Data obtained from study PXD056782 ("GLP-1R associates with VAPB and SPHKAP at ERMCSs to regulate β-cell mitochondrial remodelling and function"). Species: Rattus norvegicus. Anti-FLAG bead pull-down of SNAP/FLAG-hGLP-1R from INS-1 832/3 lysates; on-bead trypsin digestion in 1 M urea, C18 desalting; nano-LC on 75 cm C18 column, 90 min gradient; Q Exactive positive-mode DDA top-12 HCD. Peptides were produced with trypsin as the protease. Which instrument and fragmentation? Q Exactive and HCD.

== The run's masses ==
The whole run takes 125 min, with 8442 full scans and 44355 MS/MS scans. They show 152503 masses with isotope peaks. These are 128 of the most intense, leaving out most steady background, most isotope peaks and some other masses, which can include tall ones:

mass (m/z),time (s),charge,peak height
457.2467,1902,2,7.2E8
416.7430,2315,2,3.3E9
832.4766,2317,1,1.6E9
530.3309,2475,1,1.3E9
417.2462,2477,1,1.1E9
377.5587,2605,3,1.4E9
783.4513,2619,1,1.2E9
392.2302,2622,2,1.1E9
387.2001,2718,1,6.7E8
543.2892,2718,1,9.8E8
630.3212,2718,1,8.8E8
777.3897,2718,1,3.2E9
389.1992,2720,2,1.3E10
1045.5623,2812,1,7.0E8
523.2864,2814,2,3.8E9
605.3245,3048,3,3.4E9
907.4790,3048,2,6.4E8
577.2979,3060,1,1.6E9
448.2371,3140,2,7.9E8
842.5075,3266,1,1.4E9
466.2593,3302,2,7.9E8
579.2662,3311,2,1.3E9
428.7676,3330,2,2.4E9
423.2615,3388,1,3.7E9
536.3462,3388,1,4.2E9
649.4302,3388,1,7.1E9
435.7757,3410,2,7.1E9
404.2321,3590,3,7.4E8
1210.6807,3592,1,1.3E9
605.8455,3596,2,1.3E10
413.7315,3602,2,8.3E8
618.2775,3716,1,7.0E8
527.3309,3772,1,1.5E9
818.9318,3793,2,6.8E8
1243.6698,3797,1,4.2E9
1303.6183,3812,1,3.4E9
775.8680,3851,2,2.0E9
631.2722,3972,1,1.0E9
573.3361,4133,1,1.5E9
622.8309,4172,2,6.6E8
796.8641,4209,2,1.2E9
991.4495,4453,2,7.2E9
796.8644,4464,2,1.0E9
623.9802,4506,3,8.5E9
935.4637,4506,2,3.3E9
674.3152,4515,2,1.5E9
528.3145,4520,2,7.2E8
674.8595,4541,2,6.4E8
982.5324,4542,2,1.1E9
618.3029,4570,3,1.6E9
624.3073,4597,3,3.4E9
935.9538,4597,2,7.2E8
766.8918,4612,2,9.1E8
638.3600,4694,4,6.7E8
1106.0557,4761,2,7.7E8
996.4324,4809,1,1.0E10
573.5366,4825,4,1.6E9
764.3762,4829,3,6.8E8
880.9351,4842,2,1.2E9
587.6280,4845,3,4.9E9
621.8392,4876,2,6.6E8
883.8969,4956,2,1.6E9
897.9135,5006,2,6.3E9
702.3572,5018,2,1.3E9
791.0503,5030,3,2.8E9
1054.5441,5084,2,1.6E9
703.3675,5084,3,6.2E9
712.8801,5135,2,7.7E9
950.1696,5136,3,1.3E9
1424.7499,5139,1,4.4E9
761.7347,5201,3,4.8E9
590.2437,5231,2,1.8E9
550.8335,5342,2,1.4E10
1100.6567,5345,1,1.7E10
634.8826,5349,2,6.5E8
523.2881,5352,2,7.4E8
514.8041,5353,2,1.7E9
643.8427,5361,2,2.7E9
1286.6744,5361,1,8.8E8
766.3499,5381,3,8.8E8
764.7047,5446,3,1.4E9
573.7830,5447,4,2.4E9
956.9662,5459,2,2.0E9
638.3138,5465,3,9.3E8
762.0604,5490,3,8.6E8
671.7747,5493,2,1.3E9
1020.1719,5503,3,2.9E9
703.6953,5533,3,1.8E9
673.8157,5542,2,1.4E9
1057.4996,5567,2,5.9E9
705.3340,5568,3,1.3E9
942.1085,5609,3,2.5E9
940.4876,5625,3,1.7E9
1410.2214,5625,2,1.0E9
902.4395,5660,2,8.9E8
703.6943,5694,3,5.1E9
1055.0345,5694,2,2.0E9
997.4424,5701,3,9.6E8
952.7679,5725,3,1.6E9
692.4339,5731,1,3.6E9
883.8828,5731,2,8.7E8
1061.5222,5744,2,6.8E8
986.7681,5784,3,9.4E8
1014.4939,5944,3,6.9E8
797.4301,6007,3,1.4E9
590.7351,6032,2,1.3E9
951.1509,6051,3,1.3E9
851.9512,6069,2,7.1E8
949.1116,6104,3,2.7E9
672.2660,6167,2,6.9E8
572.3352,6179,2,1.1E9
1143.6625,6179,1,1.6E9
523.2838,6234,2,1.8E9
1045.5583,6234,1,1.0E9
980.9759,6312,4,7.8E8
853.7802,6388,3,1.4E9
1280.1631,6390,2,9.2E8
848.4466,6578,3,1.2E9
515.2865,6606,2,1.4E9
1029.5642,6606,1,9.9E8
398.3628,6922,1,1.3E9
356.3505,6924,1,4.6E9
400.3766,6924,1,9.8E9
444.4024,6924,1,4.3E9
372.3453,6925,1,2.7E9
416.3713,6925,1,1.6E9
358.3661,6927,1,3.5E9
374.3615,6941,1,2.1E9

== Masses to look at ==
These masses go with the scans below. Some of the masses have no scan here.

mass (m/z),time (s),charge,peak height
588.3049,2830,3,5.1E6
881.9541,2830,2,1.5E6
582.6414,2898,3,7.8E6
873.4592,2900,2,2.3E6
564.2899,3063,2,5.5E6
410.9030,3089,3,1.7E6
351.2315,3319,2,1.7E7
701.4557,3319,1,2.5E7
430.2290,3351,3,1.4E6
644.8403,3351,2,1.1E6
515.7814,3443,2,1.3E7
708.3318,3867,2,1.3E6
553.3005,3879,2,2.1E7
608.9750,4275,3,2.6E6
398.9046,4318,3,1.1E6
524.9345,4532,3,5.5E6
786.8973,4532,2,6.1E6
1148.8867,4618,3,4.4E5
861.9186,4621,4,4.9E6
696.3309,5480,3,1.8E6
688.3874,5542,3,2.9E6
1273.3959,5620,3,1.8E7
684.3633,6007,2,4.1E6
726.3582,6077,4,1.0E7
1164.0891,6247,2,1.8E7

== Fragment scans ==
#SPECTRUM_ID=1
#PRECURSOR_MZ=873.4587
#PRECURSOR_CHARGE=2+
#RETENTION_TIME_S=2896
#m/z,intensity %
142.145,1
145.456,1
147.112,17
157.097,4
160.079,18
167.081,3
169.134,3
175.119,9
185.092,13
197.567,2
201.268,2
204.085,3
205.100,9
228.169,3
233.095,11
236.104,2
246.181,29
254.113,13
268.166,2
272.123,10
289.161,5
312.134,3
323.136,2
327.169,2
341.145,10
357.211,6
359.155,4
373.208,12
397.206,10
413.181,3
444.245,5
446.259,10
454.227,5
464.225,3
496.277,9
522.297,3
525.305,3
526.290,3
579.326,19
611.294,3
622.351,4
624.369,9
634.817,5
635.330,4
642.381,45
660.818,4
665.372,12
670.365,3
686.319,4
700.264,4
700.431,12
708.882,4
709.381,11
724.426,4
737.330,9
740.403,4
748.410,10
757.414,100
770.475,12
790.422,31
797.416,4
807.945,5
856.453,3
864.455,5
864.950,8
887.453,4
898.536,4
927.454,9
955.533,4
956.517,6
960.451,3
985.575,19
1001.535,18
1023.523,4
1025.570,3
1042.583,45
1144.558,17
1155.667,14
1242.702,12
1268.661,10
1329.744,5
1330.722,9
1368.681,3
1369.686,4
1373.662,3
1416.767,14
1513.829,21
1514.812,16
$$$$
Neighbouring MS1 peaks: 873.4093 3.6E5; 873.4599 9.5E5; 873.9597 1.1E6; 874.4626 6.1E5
Likeliest peptide: MTPSSSLGSQKPVAEVK - 99%
Labelled peaks:
y1: 147.11
y2: 246.18
y4: 446.26
y6: 642.38
y7: 770.48
y8: 898.54
y9: 985.58
y10: 1042.58
y11: 1155.67
y12: 1242.70
y13: 1329.74
y13 2+: 665.37
y14: 1416.77
y14 2+: 708.88
y15: 1513.83
y15 2+: 757.41
y16 2+: 807.95
b2: 233.10
y2-H2O: 228.17
y3-H2O: 357.21
y6-H2O: 624.37
y10-NH3: 1025.57
y15-H2O 2+: 748.41
b3-H2O: 312.13
b7-H2O: 686.32
a2: 205.10
precursor-H2O 2+: 864.46
precursor-NH3 2+: 864.95
internal PS-CO: 157.10
internal PS-H2O: 167.08
internal PS: 185.09
internal PSS-H2O: 254.11
internal PVA: 268.17
internal PSS: 272.12
internal PSSS: 359.16
internal PVAE: 397.21
internal PVAEV: 496.28

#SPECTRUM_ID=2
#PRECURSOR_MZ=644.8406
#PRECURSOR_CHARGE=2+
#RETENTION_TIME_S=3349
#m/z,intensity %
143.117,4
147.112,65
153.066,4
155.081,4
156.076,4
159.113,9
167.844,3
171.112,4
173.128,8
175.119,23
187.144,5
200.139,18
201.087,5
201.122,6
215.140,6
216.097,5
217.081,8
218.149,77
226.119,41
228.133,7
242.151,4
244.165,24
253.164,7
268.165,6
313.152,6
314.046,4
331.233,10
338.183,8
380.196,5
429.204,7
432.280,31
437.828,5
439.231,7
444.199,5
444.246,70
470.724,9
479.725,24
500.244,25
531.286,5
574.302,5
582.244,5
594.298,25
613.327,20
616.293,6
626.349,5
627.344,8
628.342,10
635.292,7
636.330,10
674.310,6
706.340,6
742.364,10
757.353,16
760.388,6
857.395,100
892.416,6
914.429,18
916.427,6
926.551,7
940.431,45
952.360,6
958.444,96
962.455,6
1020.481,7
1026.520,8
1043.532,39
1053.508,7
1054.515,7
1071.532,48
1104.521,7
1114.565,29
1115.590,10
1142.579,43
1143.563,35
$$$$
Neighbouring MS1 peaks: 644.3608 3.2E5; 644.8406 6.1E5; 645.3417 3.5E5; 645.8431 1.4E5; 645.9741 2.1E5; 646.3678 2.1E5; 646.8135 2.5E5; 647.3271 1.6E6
Likeliest peptide: IRDDLEDTLAK - 99%
Labelled peaks:
y1: 147.11
y2: 218.15
y3: 331.23
y4: 432.28
b4: 500.24
b5: 613.33
b6: 742.36
b7: 857.40
b7 2+: 429.20
b8: 958.44
b8 2+: 479.73
b9: 1071.53
y2-H2O: 200.14
y2-NH3: 201.12
b2-NH3: 253.16
b8-H2O: 940.43
b8-H2O 2+: 470.72
b9-H2O: 1053.51
a9: 1043.53
precursor-NH3 2+: 636.33
internal TL-CO: 187.14
internal TL: 215.14
internal DT: 217.08
b9-H2O iso1: 1054.52

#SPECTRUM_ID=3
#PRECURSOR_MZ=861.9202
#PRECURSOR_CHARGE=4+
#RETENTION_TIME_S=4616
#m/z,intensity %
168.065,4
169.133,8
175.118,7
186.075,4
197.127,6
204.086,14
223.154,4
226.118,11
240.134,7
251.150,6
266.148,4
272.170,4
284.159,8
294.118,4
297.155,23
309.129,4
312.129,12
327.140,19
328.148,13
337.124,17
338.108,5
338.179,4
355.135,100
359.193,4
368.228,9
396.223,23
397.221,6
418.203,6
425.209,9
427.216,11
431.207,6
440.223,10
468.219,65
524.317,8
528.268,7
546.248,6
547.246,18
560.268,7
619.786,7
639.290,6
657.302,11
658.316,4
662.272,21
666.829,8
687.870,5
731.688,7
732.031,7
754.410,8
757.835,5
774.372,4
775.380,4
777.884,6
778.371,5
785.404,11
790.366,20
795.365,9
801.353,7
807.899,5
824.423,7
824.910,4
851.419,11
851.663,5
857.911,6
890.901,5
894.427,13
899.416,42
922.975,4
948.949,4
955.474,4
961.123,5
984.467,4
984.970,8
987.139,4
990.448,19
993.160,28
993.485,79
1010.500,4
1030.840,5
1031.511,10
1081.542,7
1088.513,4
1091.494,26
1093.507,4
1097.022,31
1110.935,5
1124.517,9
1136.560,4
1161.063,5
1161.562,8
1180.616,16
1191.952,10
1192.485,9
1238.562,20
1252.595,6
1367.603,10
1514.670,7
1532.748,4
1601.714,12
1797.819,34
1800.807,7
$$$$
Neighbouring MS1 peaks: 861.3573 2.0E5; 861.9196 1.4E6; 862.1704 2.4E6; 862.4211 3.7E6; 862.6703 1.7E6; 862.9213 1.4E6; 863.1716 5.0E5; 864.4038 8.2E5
Likeliest peptide: [+43.0058]-SSHLPTEVTEKPQAVPVSFEFTEAKDENER - 85%
Labelled peaks:
y1: 175.12
y3: 418.20
y4: 547.25
y5: 662.27
y6: 790.37
y7 2+: 431.21
y8: 990.45
y9: 1091.49
y9 2+: 546.25
y10: 1238.56
y10 2+: 619.79
y11: 1367.60
y12: 1514.67
y12 2+: 757.84
y13: 1601.71
y13 2+: 801.35
y15: 1797.82
y15 2+: 899.42
y16 2+: 948.95
y17 2+: 984.47
y19 2+: 1097.02
y19 3+: 731.69
y20 2+: 1161.06
y20 3+: 774.37
y26 3+: 993.16
y27 3+: 1030.84
b3: 355.14
b4: 468.22
b7: 795.37
b8: 894.43
b10: 1124.52
b11: 1252.60
b15 2+: 824.42
b21 3+: 785.40
y15-NH3 2+: 890.90
y19-NH3 2+: 1088.51
b3-H2O: 337.12
b12-NH3 2+: 666.83
a3: 327.14
a4: 440.22
internal VP-CO: 169.13
internal VP: 197.13
internal HL-CO: 223.15
internal PQ: 226.12
internal HL: 251.15
internal PVS-H2O: 266.15
internal PVS: 284.16
internal PQA: 297.16
internal PTE: 328.15
internal SHL: 338.18
internal TEK: 359.19
internal PQAV: 396.22
internal PTEV: 427.22
internal PTEVT: 528.27
internal PVSFE: 560.27
y17 2+ iso1: 984.97
y20 2+ iso1: 1161.56

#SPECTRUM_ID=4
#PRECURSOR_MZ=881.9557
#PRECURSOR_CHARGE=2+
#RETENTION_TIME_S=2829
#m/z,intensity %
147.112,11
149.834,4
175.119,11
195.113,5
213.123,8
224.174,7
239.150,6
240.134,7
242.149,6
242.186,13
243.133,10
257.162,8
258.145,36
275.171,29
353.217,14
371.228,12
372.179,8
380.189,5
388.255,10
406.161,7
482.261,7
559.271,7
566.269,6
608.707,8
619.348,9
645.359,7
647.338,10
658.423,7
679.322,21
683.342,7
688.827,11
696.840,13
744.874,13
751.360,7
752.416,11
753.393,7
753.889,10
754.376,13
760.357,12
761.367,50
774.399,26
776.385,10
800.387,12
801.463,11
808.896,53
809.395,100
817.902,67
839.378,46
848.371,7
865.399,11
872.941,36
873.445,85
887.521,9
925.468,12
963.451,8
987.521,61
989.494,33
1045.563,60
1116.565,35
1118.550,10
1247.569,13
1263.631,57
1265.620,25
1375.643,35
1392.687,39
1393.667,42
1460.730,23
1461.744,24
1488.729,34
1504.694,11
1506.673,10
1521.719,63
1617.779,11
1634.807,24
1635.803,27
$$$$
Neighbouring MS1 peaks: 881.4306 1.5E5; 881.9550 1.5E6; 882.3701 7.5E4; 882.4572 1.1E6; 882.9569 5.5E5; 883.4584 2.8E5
Likeliest peptide: KLEEFEGEREQLQK - 99%
Labelled peaks:
y1: 147.11
y2: 275.17
y3: 388.26
y5: 645.36
y6: 801.46
y8: 987.52
y9: 1116.57
y10: 1263.63
y11: 1392.69
y11 2+: 696.84
y12: 1521.72
y12 2+: 761.37
y13: 1634.81
y13 2+: 817.90
b2: 242.19
b3: 371.23
b5: 647.34
b6: 776.39
b9: 1118.55
b10: 1247.57
b11: 1375.64
b12: 1488.73
b12 2+: 744.87
b13 2+: 808.90
y2-H2O: 257.16
y2-NH3: 258.15
y12-NH3: 1504.69
y13-NH3: 1617.78
y13-NH3 2+: 809.40
b2-H2O: 224.17
b3-H2O: 353.22
b4-H2O: 482.26
b11-H2O 2+: 679.32
b13-NH3 2+: 800.39
a5: 619.35
a12: 1460.73
precursor-H2O 2+: 872.94
precursor-NH3 2+: 873.45
internal QL: 242.15
internal LE: 243.13
internal LEE: 372.18
internal EEF: 406.16
a12 iso1: 1461.74
y13 iso1: 1635.80

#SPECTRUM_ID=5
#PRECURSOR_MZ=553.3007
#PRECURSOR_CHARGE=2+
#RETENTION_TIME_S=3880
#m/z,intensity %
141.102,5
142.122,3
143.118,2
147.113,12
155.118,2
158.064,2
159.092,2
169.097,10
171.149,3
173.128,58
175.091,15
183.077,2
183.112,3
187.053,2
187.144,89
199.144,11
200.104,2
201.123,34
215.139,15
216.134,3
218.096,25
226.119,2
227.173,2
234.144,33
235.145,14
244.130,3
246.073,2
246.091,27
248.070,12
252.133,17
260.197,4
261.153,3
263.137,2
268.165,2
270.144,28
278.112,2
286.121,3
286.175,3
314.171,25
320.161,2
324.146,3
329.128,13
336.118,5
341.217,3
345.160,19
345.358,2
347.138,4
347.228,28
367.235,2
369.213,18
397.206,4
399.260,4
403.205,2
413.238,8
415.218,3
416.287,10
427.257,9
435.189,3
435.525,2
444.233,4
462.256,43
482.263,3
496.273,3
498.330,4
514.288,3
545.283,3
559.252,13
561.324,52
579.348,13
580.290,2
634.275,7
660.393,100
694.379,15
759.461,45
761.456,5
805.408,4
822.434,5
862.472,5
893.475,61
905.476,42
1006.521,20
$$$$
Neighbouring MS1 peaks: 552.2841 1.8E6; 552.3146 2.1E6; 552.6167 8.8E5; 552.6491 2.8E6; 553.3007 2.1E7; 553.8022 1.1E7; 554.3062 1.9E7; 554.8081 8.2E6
Likeliest peptide: VVDCKDSVIK - 25%
Labelled peaks:
y1: 147.11
y2: 260.20
y5: 561.32
y9: 1006.52
b2: 199.14
b3: 314.17
a2: 171.15
a3: 286.18

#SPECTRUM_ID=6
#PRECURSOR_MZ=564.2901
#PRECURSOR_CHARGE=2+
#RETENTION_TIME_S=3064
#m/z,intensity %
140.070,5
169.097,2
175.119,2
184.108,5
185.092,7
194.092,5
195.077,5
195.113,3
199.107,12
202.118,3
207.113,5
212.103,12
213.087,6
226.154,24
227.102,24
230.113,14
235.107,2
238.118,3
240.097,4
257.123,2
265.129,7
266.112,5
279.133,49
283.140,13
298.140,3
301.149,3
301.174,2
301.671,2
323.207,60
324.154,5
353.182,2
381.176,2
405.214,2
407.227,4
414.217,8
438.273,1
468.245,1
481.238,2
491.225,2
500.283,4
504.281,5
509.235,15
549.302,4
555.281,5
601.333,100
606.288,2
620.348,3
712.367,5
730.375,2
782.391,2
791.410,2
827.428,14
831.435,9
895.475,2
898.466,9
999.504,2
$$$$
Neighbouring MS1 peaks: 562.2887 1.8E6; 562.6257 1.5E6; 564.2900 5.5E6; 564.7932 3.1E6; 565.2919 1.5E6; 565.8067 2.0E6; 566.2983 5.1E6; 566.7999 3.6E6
Likeliest peptide: QTAPEPPKPY - 99%
Labelled peaks:
y2: 279.13
y3: 407.23
y4: 504.28
y5: 601.33
y5 2+: 301.17
y6: 730.38
y7: 827.43
y7 2+: 414.22
y8: 898.47
y9: 999.50
b2: 230.11
b3: 301.15
y6-H2O: 712.37
y7-H2O 2+: 405.21
b2-H2O: 212.10
b2-NH3: 213.09
b3-H2O: 283.14
b4-NH3: 381.18
b5-H2O: 509.24
b6-H2O: 606.29
b8-H2O: 831.44
a2: 202.12
precursor-H2O 2+: 555.28
internal AP: 169.10
internal PP: 195.11
internal PE-CO: 199.11
internal PK: 226.15
internal PE: 227.10
internal APE: 298.14
internal PPK: 323.21
internal PEP: 324.15
internal PEPPK: 549.30

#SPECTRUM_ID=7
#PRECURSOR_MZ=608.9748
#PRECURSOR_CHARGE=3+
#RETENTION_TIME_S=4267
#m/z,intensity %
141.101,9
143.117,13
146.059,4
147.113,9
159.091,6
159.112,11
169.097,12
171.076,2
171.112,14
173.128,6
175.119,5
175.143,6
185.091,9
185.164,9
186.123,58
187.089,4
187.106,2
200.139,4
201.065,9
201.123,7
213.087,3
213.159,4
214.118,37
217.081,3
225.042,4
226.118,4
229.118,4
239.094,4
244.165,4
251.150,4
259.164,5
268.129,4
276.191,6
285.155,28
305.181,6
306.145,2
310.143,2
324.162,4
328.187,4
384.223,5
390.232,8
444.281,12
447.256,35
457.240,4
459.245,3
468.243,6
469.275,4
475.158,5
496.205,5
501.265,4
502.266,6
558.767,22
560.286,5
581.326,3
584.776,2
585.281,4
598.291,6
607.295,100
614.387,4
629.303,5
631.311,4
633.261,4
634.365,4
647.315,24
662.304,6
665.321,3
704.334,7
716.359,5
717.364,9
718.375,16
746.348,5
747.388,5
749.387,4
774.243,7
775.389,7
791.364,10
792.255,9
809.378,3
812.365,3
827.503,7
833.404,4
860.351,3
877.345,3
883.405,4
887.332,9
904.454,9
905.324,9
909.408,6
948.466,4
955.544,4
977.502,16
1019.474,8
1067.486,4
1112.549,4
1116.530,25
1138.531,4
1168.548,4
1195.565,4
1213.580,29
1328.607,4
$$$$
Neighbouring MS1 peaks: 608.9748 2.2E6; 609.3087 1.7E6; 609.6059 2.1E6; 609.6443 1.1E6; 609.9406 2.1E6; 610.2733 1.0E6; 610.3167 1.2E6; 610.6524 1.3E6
Likeliest peptide: NVAVLDPPDADHLYSAK - 99%
Labelled peaks:
y1: 147.11
y3: 305.18
y4: 468.24
y5: 581.33
y7: 833.40
y8: 904.45
y9: 1019.47
y10: 1116.53
y10 2+: 558.77
y11: 1213.58
y11 2+: 607.30
y12: 1328.61
b2: 214.12
b3: 285.16
b4: 384.22
y2-H2O: 200.14
y2-NH3: 201.12
y11-H2O: 1195.57
y11-H2O 2+: 598.29
b3-NH3: 268.13
a2: 186.12
internal VA-CO: 143.12
internal VA: 171.11
internal DP-CO: 185.09
internal VL-CO: 185.16
internal DP: 213.09
internal VL: 213.16
internal LD: 229.12
internal HL: 251.15
internal VLD: 328.19
internal PPDAD: 496.21
internal PPDADH: 633.26

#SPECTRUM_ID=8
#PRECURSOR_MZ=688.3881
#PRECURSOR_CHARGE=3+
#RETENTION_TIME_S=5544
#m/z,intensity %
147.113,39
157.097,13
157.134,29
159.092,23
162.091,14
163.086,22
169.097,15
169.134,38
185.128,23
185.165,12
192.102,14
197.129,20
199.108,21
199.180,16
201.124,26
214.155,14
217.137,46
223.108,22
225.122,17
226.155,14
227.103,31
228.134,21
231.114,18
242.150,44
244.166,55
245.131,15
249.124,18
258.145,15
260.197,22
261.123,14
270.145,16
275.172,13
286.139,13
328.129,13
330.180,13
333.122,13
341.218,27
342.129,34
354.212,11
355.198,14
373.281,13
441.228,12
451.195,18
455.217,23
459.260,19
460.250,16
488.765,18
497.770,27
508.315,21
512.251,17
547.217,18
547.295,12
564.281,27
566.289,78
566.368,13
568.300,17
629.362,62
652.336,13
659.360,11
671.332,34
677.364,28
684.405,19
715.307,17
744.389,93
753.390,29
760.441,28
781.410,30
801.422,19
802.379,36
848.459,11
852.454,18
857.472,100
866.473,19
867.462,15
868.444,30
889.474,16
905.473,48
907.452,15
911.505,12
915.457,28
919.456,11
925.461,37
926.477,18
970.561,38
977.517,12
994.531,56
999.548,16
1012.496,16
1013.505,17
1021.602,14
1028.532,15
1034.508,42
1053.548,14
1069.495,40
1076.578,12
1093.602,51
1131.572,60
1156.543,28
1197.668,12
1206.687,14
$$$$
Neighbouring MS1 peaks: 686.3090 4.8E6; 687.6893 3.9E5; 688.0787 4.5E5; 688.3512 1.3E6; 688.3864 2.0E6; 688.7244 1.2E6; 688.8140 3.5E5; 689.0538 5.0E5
Likeliest peptide: LQTTAHTLQVIIDGLSQPK - 99%
Labelled peaks:
y1: 147.11
y2: 244.17
y4: 459.26
y6: 629.36
y7: 744.39
y8: 857.47
y9: 970.56
y17 2+: 911.51
b2: 242.15
b6: 652.34
b7: 753.39
b8: 866.47
b9: 994.53
b9 2+: 497.77
b10: 1093.60
b11: 1206.69
y2-H2O: 226.16
y3-H2O: 354.21
y3-NH3: 355.20
b2-NH3: 225.12
b8-H2O: 848.46
b9-H2O 2+: 488.77
b10-NH3: 1076.58
a2: 214.16
internal GLS: 258.15
internal IDG: 286.14
internal LQV: 341.22

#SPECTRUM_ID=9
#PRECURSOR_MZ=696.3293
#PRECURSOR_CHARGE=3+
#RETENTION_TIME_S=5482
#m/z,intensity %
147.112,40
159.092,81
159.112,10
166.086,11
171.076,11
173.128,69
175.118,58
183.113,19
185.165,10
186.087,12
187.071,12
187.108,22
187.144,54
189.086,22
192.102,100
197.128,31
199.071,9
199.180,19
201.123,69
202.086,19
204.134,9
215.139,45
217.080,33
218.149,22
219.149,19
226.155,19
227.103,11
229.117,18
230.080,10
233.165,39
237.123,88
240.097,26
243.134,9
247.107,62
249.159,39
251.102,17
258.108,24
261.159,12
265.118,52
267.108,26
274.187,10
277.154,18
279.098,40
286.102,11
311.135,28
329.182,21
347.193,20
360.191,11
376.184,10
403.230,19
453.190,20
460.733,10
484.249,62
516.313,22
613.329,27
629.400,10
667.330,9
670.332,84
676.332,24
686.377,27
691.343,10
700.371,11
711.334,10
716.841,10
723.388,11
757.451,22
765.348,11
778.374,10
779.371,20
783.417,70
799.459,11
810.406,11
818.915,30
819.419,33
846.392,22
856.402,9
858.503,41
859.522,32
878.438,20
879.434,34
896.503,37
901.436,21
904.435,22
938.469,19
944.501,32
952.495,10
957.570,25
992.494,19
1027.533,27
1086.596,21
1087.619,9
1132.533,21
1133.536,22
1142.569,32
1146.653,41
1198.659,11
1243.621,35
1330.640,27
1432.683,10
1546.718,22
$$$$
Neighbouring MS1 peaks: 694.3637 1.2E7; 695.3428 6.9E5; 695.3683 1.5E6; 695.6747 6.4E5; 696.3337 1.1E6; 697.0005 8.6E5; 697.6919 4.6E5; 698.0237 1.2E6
Likeliest peptide: YTIYDTSTDMLLWHEAK - 99%
Labelled peaks:
y1: 147.11
y2: 218.15
y3: 347.19
y4: 484.25
y5: 670.33
y6: 783.42
y7: 896.50
y8: 1027.53
y9: 1142.57
y10: 1243.62
y11: 1330.64
y13: 1546.72
b2: 265.12
y2-NH3: 201.12
y3-H2O: 329.18
y13-NH3 2+: 765.35
y14-H2O 2+: 846.39
b2-H2O: 247.11
b3-H2O: 360.19
a2: 237.12
internal WHE: 453.19
imm. W: 159.09
Likely also present: EQAADTEGAQEVTQLLVER/3 at m/z 696.35, with y1 175.12, b2 258.11, y3 403.23, y4 516.31, y5 629.40, y6 757.45, y7 858.50, y8 957.57

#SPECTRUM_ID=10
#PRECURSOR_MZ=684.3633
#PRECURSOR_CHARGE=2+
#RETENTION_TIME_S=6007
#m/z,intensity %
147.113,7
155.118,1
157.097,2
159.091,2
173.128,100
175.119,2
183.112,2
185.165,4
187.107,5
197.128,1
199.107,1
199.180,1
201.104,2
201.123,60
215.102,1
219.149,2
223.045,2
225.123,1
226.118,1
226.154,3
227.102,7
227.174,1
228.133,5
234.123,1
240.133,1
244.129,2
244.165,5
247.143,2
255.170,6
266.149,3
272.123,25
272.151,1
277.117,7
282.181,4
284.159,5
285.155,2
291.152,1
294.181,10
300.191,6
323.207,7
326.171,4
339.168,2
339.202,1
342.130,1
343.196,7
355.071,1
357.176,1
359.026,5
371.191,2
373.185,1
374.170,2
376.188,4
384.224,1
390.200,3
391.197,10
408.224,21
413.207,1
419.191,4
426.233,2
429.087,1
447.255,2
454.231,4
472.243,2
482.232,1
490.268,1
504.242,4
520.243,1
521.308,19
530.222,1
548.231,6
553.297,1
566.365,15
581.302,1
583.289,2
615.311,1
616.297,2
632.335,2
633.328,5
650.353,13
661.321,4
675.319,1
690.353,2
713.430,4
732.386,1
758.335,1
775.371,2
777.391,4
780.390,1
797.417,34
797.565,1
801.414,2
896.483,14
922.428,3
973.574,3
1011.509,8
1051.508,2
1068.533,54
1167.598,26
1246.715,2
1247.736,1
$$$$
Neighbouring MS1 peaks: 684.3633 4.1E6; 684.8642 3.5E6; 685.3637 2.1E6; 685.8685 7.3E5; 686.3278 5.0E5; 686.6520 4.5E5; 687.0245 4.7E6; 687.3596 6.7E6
Likeliest peptide: SLVGDVFELNFK - 99%
Labelled peaks:
y1: 147.11
y2: 294.18
y3: 408.22
y4: 521.31
y5: 650.35
y6: 797.42
y7: 896.48
y8: 1011.51
y9: 1068.53
y10: 1167.60
b2: 201.12
b3: 300.19
b5: 472.24
y3-NH3: 391.20
y5-H2O: 632.34
y5-NH3: 633.33
y6-NH3: 780.39
y9-NH3: 1051.51
b2-H2O: 183.11
b3-H2O: 282.18
b4-H2O: 339.20
b5-H2O: 454.23
b6-H2O: 553.30
a2: 173.13
internal VG: 157.10
internal DV-CO: 187.11
internal DV: 215.10
internal VF-CO: 219.15
internal LN: 228.13
internal VF: 247.14
internal VGD: 272.12
internal FE: 277.12
internal ELN-H2O: 339.17
internal ELN: 357.18
internal VGDV: 371.19
internal VFE: 376.19
internal FEL: 390.20
internal GDVF: 419.19
internal FELN: 504.24

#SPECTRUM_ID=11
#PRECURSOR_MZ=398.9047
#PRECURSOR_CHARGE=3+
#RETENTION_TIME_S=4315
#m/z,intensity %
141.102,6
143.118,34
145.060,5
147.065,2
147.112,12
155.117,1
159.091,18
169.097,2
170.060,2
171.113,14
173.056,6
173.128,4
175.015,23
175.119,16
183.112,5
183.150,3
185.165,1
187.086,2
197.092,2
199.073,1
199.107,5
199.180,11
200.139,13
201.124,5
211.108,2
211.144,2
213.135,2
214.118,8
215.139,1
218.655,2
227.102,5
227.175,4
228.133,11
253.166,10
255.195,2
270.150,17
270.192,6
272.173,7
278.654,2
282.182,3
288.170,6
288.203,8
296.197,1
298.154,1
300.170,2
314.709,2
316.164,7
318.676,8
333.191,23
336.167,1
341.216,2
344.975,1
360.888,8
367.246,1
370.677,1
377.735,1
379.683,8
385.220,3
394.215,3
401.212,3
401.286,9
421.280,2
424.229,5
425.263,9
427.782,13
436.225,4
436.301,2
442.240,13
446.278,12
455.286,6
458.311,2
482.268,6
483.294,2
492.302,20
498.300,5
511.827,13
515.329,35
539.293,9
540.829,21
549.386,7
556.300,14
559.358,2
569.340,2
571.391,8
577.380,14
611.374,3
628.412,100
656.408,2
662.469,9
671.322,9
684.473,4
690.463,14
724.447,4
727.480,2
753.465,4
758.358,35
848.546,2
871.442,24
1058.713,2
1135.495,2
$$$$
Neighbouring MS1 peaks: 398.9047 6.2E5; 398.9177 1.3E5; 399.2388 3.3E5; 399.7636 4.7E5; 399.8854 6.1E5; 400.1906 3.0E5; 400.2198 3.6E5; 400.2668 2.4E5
Likeliest peptide: GDLRPPIIWK - 99%
Labelled peaks:
y1: 147.11
y2: 333.19
y3: 446.28
y4: 559.36
y5: 656.41
y6: 753.47
y7 2+: 455.29
y8 2+: 511.83
y9 2+: 569.34
b2: 173.06
b4: 442.24
b5: 539.29
b5 2+: 270.15
b6 2+: 318.68
y2-NH3: 316.16
b4-H2O: 424.23
a2: 145.06
imm. W: 159.09
Likely also present: VNILSDMHLR/3 at m/z 399.88, with y1 175.12, b2 214.12, y2 288.20, y3 425.26, y4 556.30, y6 758.36, y7 871.44

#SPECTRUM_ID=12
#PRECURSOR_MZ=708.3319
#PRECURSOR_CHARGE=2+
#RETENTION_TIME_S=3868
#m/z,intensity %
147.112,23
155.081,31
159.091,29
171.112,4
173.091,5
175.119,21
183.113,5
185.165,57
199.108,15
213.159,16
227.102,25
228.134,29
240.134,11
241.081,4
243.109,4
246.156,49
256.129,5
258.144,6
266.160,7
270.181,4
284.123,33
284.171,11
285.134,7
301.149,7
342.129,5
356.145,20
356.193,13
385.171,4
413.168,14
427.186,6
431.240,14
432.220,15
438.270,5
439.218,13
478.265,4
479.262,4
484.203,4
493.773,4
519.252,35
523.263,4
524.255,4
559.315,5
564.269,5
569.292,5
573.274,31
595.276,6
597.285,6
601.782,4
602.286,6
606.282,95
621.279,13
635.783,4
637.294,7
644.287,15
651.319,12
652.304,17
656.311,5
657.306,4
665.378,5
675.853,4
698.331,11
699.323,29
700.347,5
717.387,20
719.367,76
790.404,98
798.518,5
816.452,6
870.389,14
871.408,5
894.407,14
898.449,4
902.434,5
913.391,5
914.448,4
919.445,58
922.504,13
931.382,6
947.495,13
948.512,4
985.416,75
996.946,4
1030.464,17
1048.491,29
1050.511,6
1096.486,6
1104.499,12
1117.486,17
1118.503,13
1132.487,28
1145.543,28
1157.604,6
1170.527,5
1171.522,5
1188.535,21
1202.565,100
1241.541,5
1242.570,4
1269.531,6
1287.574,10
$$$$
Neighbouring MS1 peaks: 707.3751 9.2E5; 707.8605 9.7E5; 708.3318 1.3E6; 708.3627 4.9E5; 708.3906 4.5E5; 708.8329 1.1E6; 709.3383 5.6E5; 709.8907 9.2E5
Likeliest peptide: GAVASVTFDDFHK with a sodium ion in place of a proton (+21.982 Da) (unlocalised) - 90%
Labelled peaks:
y1: 147.11
y2: 284.17
y3: 431.24
y7: 931.38
y8: 1030.46
y9: 1117.49
y10: 1188.54
y11: 1287.57
b3: 228.13
b9: 870.39
b10: 985.42
b11: 1132.49
b12: 1269.53
y2-H2O: 266.16
y7-H2O: 913.39
y10-H2O: 1170.53
y10-NH3: 1171.52
y11-NH3 2+: 635.78
a11: 1104.50
precursor-H2O 2+: 699.32

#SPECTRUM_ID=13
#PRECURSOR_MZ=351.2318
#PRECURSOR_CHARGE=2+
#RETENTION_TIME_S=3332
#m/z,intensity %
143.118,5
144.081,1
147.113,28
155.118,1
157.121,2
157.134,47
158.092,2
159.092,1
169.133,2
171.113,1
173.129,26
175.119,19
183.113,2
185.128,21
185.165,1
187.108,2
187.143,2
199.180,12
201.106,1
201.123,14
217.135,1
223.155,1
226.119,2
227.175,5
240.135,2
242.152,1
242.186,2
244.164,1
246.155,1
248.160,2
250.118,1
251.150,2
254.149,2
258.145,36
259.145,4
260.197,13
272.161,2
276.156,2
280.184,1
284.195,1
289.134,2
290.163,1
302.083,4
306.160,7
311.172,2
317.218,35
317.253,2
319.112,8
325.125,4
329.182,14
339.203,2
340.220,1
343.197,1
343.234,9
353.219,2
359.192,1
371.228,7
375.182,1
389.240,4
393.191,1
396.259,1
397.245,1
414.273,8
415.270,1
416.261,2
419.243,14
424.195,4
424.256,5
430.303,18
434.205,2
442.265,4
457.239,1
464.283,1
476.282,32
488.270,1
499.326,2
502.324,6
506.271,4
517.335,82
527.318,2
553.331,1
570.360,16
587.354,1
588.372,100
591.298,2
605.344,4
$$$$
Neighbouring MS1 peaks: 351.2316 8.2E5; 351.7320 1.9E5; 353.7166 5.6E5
Likeliest peptide: LASLGLK - 98%
Labelled peaks:
y1: 147.11
y2: 260.20
y3: 317.22
y4: 430.30
y5: 517.34
y6: 588.37
b2: 185.13
b3: 272.16
b5: 442.27
y2-H2O: 242.19
y5-H2O: 499.33
y6-H2O: 570.36
b3-H2O: 254.15
b5-H2O: 424.26
a2: 157.13
a3: 244.16
a5: 414.27
internal LG-CO: 143.12
internal LG: 171.11
internal SL-CO: 173.13
internal SL-H2O: 183.11
internal SL: 201.12
internal SLG-H2O: 240.14
internal SLG: 258.15
internal LGL: 284.20
internal ASLG: 329.18
internal SLGL: 371.23

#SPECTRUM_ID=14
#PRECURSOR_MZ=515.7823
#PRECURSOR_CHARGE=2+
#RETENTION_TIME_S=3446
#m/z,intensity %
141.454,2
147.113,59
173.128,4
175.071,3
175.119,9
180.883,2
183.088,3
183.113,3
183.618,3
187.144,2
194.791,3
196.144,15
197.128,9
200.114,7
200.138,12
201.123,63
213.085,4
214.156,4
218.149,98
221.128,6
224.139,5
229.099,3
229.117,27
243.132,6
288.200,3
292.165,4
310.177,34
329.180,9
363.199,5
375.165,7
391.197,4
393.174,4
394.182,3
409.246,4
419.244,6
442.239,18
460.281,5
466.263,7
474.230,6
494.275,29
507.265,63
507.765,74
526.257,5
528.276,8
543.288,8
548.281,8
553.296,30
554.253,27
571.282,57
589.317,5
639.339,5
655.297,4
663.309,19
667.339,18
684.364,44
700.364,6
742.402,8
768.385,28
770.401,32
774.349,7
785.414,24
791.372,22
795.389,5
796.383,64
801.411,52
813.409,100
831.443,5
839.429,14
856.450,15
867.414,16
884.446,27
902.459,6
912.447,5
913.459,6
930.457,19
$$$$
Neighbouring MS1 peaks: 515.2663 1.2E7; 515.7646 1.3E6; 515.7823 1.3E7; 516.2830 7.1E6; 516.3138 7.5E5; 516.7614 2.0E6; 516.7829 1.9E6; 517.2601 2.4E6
Likeliest peptide: [+43.0058]-RLEELEAK - 90%
Labelled peaks:
y1: 147.11
y2: 218.15
y5: 589.32
y7: 831.44
b1: 200.11
b3: 442.24
b4: 571.28
b5: 684.36
b6: 813.41
b7: 884.45
y2-H2O: 200.14
y2-NH3: 201.12
y3-H2O: 329.18
b4-NH3: 554.25
b5-NH3: 667.34
b6-NH3: 796.38
b7-NH3: 867.41
a4: 543.29
a6: 785.41
a7: 856.45
precursor-NH3 2+: 507.27
internal LE: 243.13
precursor-NH3 2+ iso1: 507.77

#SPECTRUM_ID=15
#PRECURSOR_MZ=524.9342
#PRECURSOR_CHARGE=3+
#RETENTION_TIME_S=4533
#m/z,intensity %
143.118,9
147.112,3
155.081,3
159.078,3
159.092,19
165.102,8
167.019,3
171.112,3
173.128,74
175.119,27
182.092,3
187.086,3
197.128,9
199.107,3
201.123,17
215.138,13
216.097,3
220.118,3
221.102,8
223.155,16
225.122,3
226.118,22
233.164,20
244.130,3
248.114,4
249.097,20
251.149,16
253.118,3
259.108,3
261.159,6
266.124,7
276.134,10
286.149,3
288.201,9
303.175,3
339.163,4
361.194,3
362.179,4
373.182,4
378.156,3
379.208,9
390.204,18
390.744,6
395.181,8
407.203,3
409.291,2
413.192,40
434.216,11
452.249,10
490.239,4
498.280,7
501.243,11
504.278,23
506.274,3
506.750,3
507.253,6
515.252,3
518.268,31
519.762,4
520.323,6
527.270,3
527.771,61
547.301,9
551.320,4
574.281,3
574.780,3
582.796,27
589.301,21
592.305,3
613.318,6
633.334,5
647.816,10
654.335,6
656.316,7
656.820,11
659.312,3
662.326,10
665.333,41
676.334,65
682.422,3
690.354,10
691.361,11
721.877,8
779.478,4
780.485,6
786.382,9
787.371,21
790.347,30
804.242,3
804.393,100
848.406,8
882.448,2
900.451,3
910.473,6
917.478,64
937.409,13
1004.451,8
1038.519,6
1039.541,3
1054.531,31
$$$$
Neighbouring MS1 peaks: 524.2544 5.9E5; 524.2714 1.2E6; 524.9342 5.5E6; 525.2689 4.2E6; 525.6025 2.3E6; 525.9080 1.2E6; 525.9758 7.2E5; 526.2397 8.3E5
Likeliest peptide: [+43.0058]-SIFQHIQSAQSQR - 90%
Labelled peaks:
y1: 175.12
y2: 303.18
y3: 390.20
y4: 518.27
y5: 589.30
y6: 676.33
y7: 804.39
y8: 917.48
y9: 1054.53
y9 2+: 527.77
y11 2+: 665.33
y12 2+: 721.88
b2: 244.13
b5: 656.32
y2-NH3: 286.15
y6-NH3: 659.31
y7-H2O: 786.38
y7-NH3: 787.37
y8-NH3: 900.45
y10-H2O 2+: 582.80
y11-NH3 2+: 656.82
b2-H2O: 226.12
b3-H2O: 373.18
b4-H2O: 501.24
internal QS: 216.10
internal HI-CO: 223.16
internal IF-CO: 233.16
internal HI: 251.15
internal IF: 261.16
internal QH: 266.12
internal FQ: 276.13
internal QHI: 379.21
internal FQH: 413.19

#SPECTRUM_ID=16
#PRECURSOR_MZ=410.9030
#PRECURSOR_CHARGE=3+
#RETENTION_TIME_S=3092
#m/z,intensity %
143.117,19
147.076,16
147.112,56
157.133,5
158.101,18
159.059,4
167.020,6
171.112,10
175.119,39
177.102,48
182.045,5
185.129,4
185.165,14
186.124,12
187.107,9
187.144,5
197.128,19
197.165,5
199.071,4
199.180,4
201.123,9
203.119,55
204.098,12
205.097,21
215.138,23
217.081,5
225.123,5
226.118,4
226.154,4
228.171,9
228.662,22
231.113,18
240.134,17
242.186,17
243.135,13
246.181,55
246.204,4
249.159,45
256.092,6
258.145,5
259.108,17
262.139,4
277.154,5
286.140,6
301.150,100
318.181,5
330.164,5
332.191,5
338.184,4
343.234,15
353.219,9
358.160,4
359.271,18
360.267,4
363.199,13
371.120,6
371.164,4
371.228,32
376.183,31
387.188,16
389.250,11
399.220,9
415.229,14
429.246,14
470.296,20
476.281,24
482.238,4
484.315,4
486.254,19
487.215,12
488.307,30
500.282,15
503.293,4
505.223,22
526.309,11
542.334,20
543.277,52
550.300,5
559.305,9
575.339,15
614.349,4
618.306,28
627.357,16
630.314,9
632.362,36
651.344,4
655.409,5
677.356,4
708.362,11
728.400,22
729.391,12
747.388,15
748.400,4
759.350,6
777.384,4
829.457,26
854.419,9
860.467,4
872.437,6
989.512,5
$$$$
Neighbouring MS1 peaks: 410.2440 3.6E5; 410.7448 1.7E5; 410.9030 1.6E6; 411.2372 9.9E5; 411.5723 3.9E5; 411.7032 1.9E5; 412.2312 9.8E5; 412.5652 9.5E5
Likeliest peptide: LKEIDGSEIVK - 99%
Labelled peaks:
y1: 147.11
y2: 246.18
y4: 488.31
y5: 575.34
y6: 632.36
y7: 747.39
y8: 860.47
y9: 989.51
y10 2+: 559.31
b2: 242.19
b3: 371.23
b4: 484.32
b8: 872.44
y2-H2O: 228.17
y4-H2O: 470.30
y6-H2O: 614.35
y9-H2O 2+: 486.25
y10-H2O 2+: 550.30
b3-H2O: 353.22
b8-H2O: 854.42
a3: 343.23
internal IDG: 286.14
internal SEI: 330.16
internal EID: 358.16
internal GSEI: 387.19

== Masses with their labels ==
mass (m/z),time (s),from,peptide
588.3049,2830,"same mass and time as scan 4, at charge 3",KLEEFEGEREQLQK
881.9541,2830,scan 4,KLEEFEGEREQLQK
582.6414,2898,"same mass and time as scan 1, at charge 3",MTPSSSLGSQKPVAEVK
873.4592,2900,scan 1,MTPSSSLGSQKPVAEVK
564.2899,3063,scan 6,QTAPEPPKPY
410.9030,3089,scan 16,LKEIDGSEIVK
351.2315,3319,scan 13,LASLGLK
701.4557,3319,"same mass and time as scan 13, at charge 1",LASLGLK
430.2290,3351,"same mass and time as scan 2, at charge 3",IRDDLEDTLAK
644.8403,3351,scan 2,IRDDLEDTLAK
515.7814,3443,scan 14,[+43.0058]-RLEELEAK
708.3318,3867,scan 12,GAVASVTFDDFHK with a sodium ion in place of a proton (+21.982 Da) (unlocalised)
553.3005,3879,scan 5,VVDCKDSVIK (only a guess)
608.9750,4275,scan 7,NVAVLDPPDADHLYSAK
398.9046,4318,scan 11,GDLRPPIIWK
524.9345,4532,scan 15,[+43.0058]-SIFQHIQSAQSQR
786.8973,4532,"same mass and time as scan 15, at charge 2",[+43.0058]-SIFQHIQSAQSQR
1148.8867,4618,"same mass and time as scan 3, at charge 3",[+43.0058]-SSHLPTEVTEKPQAVPVSFEFTEAKDENER
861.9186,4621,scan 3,[+43.0058]-SSHLPTEVTEKPQAVPVSFEFTEAKDENER
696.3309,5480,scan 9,YTIYDTSTDMLLWHEAK
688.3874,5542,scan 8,LQTTAHTLQVIIDGLSQPK
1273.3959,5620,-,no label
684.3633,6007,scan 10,SLVGDVFELNFK
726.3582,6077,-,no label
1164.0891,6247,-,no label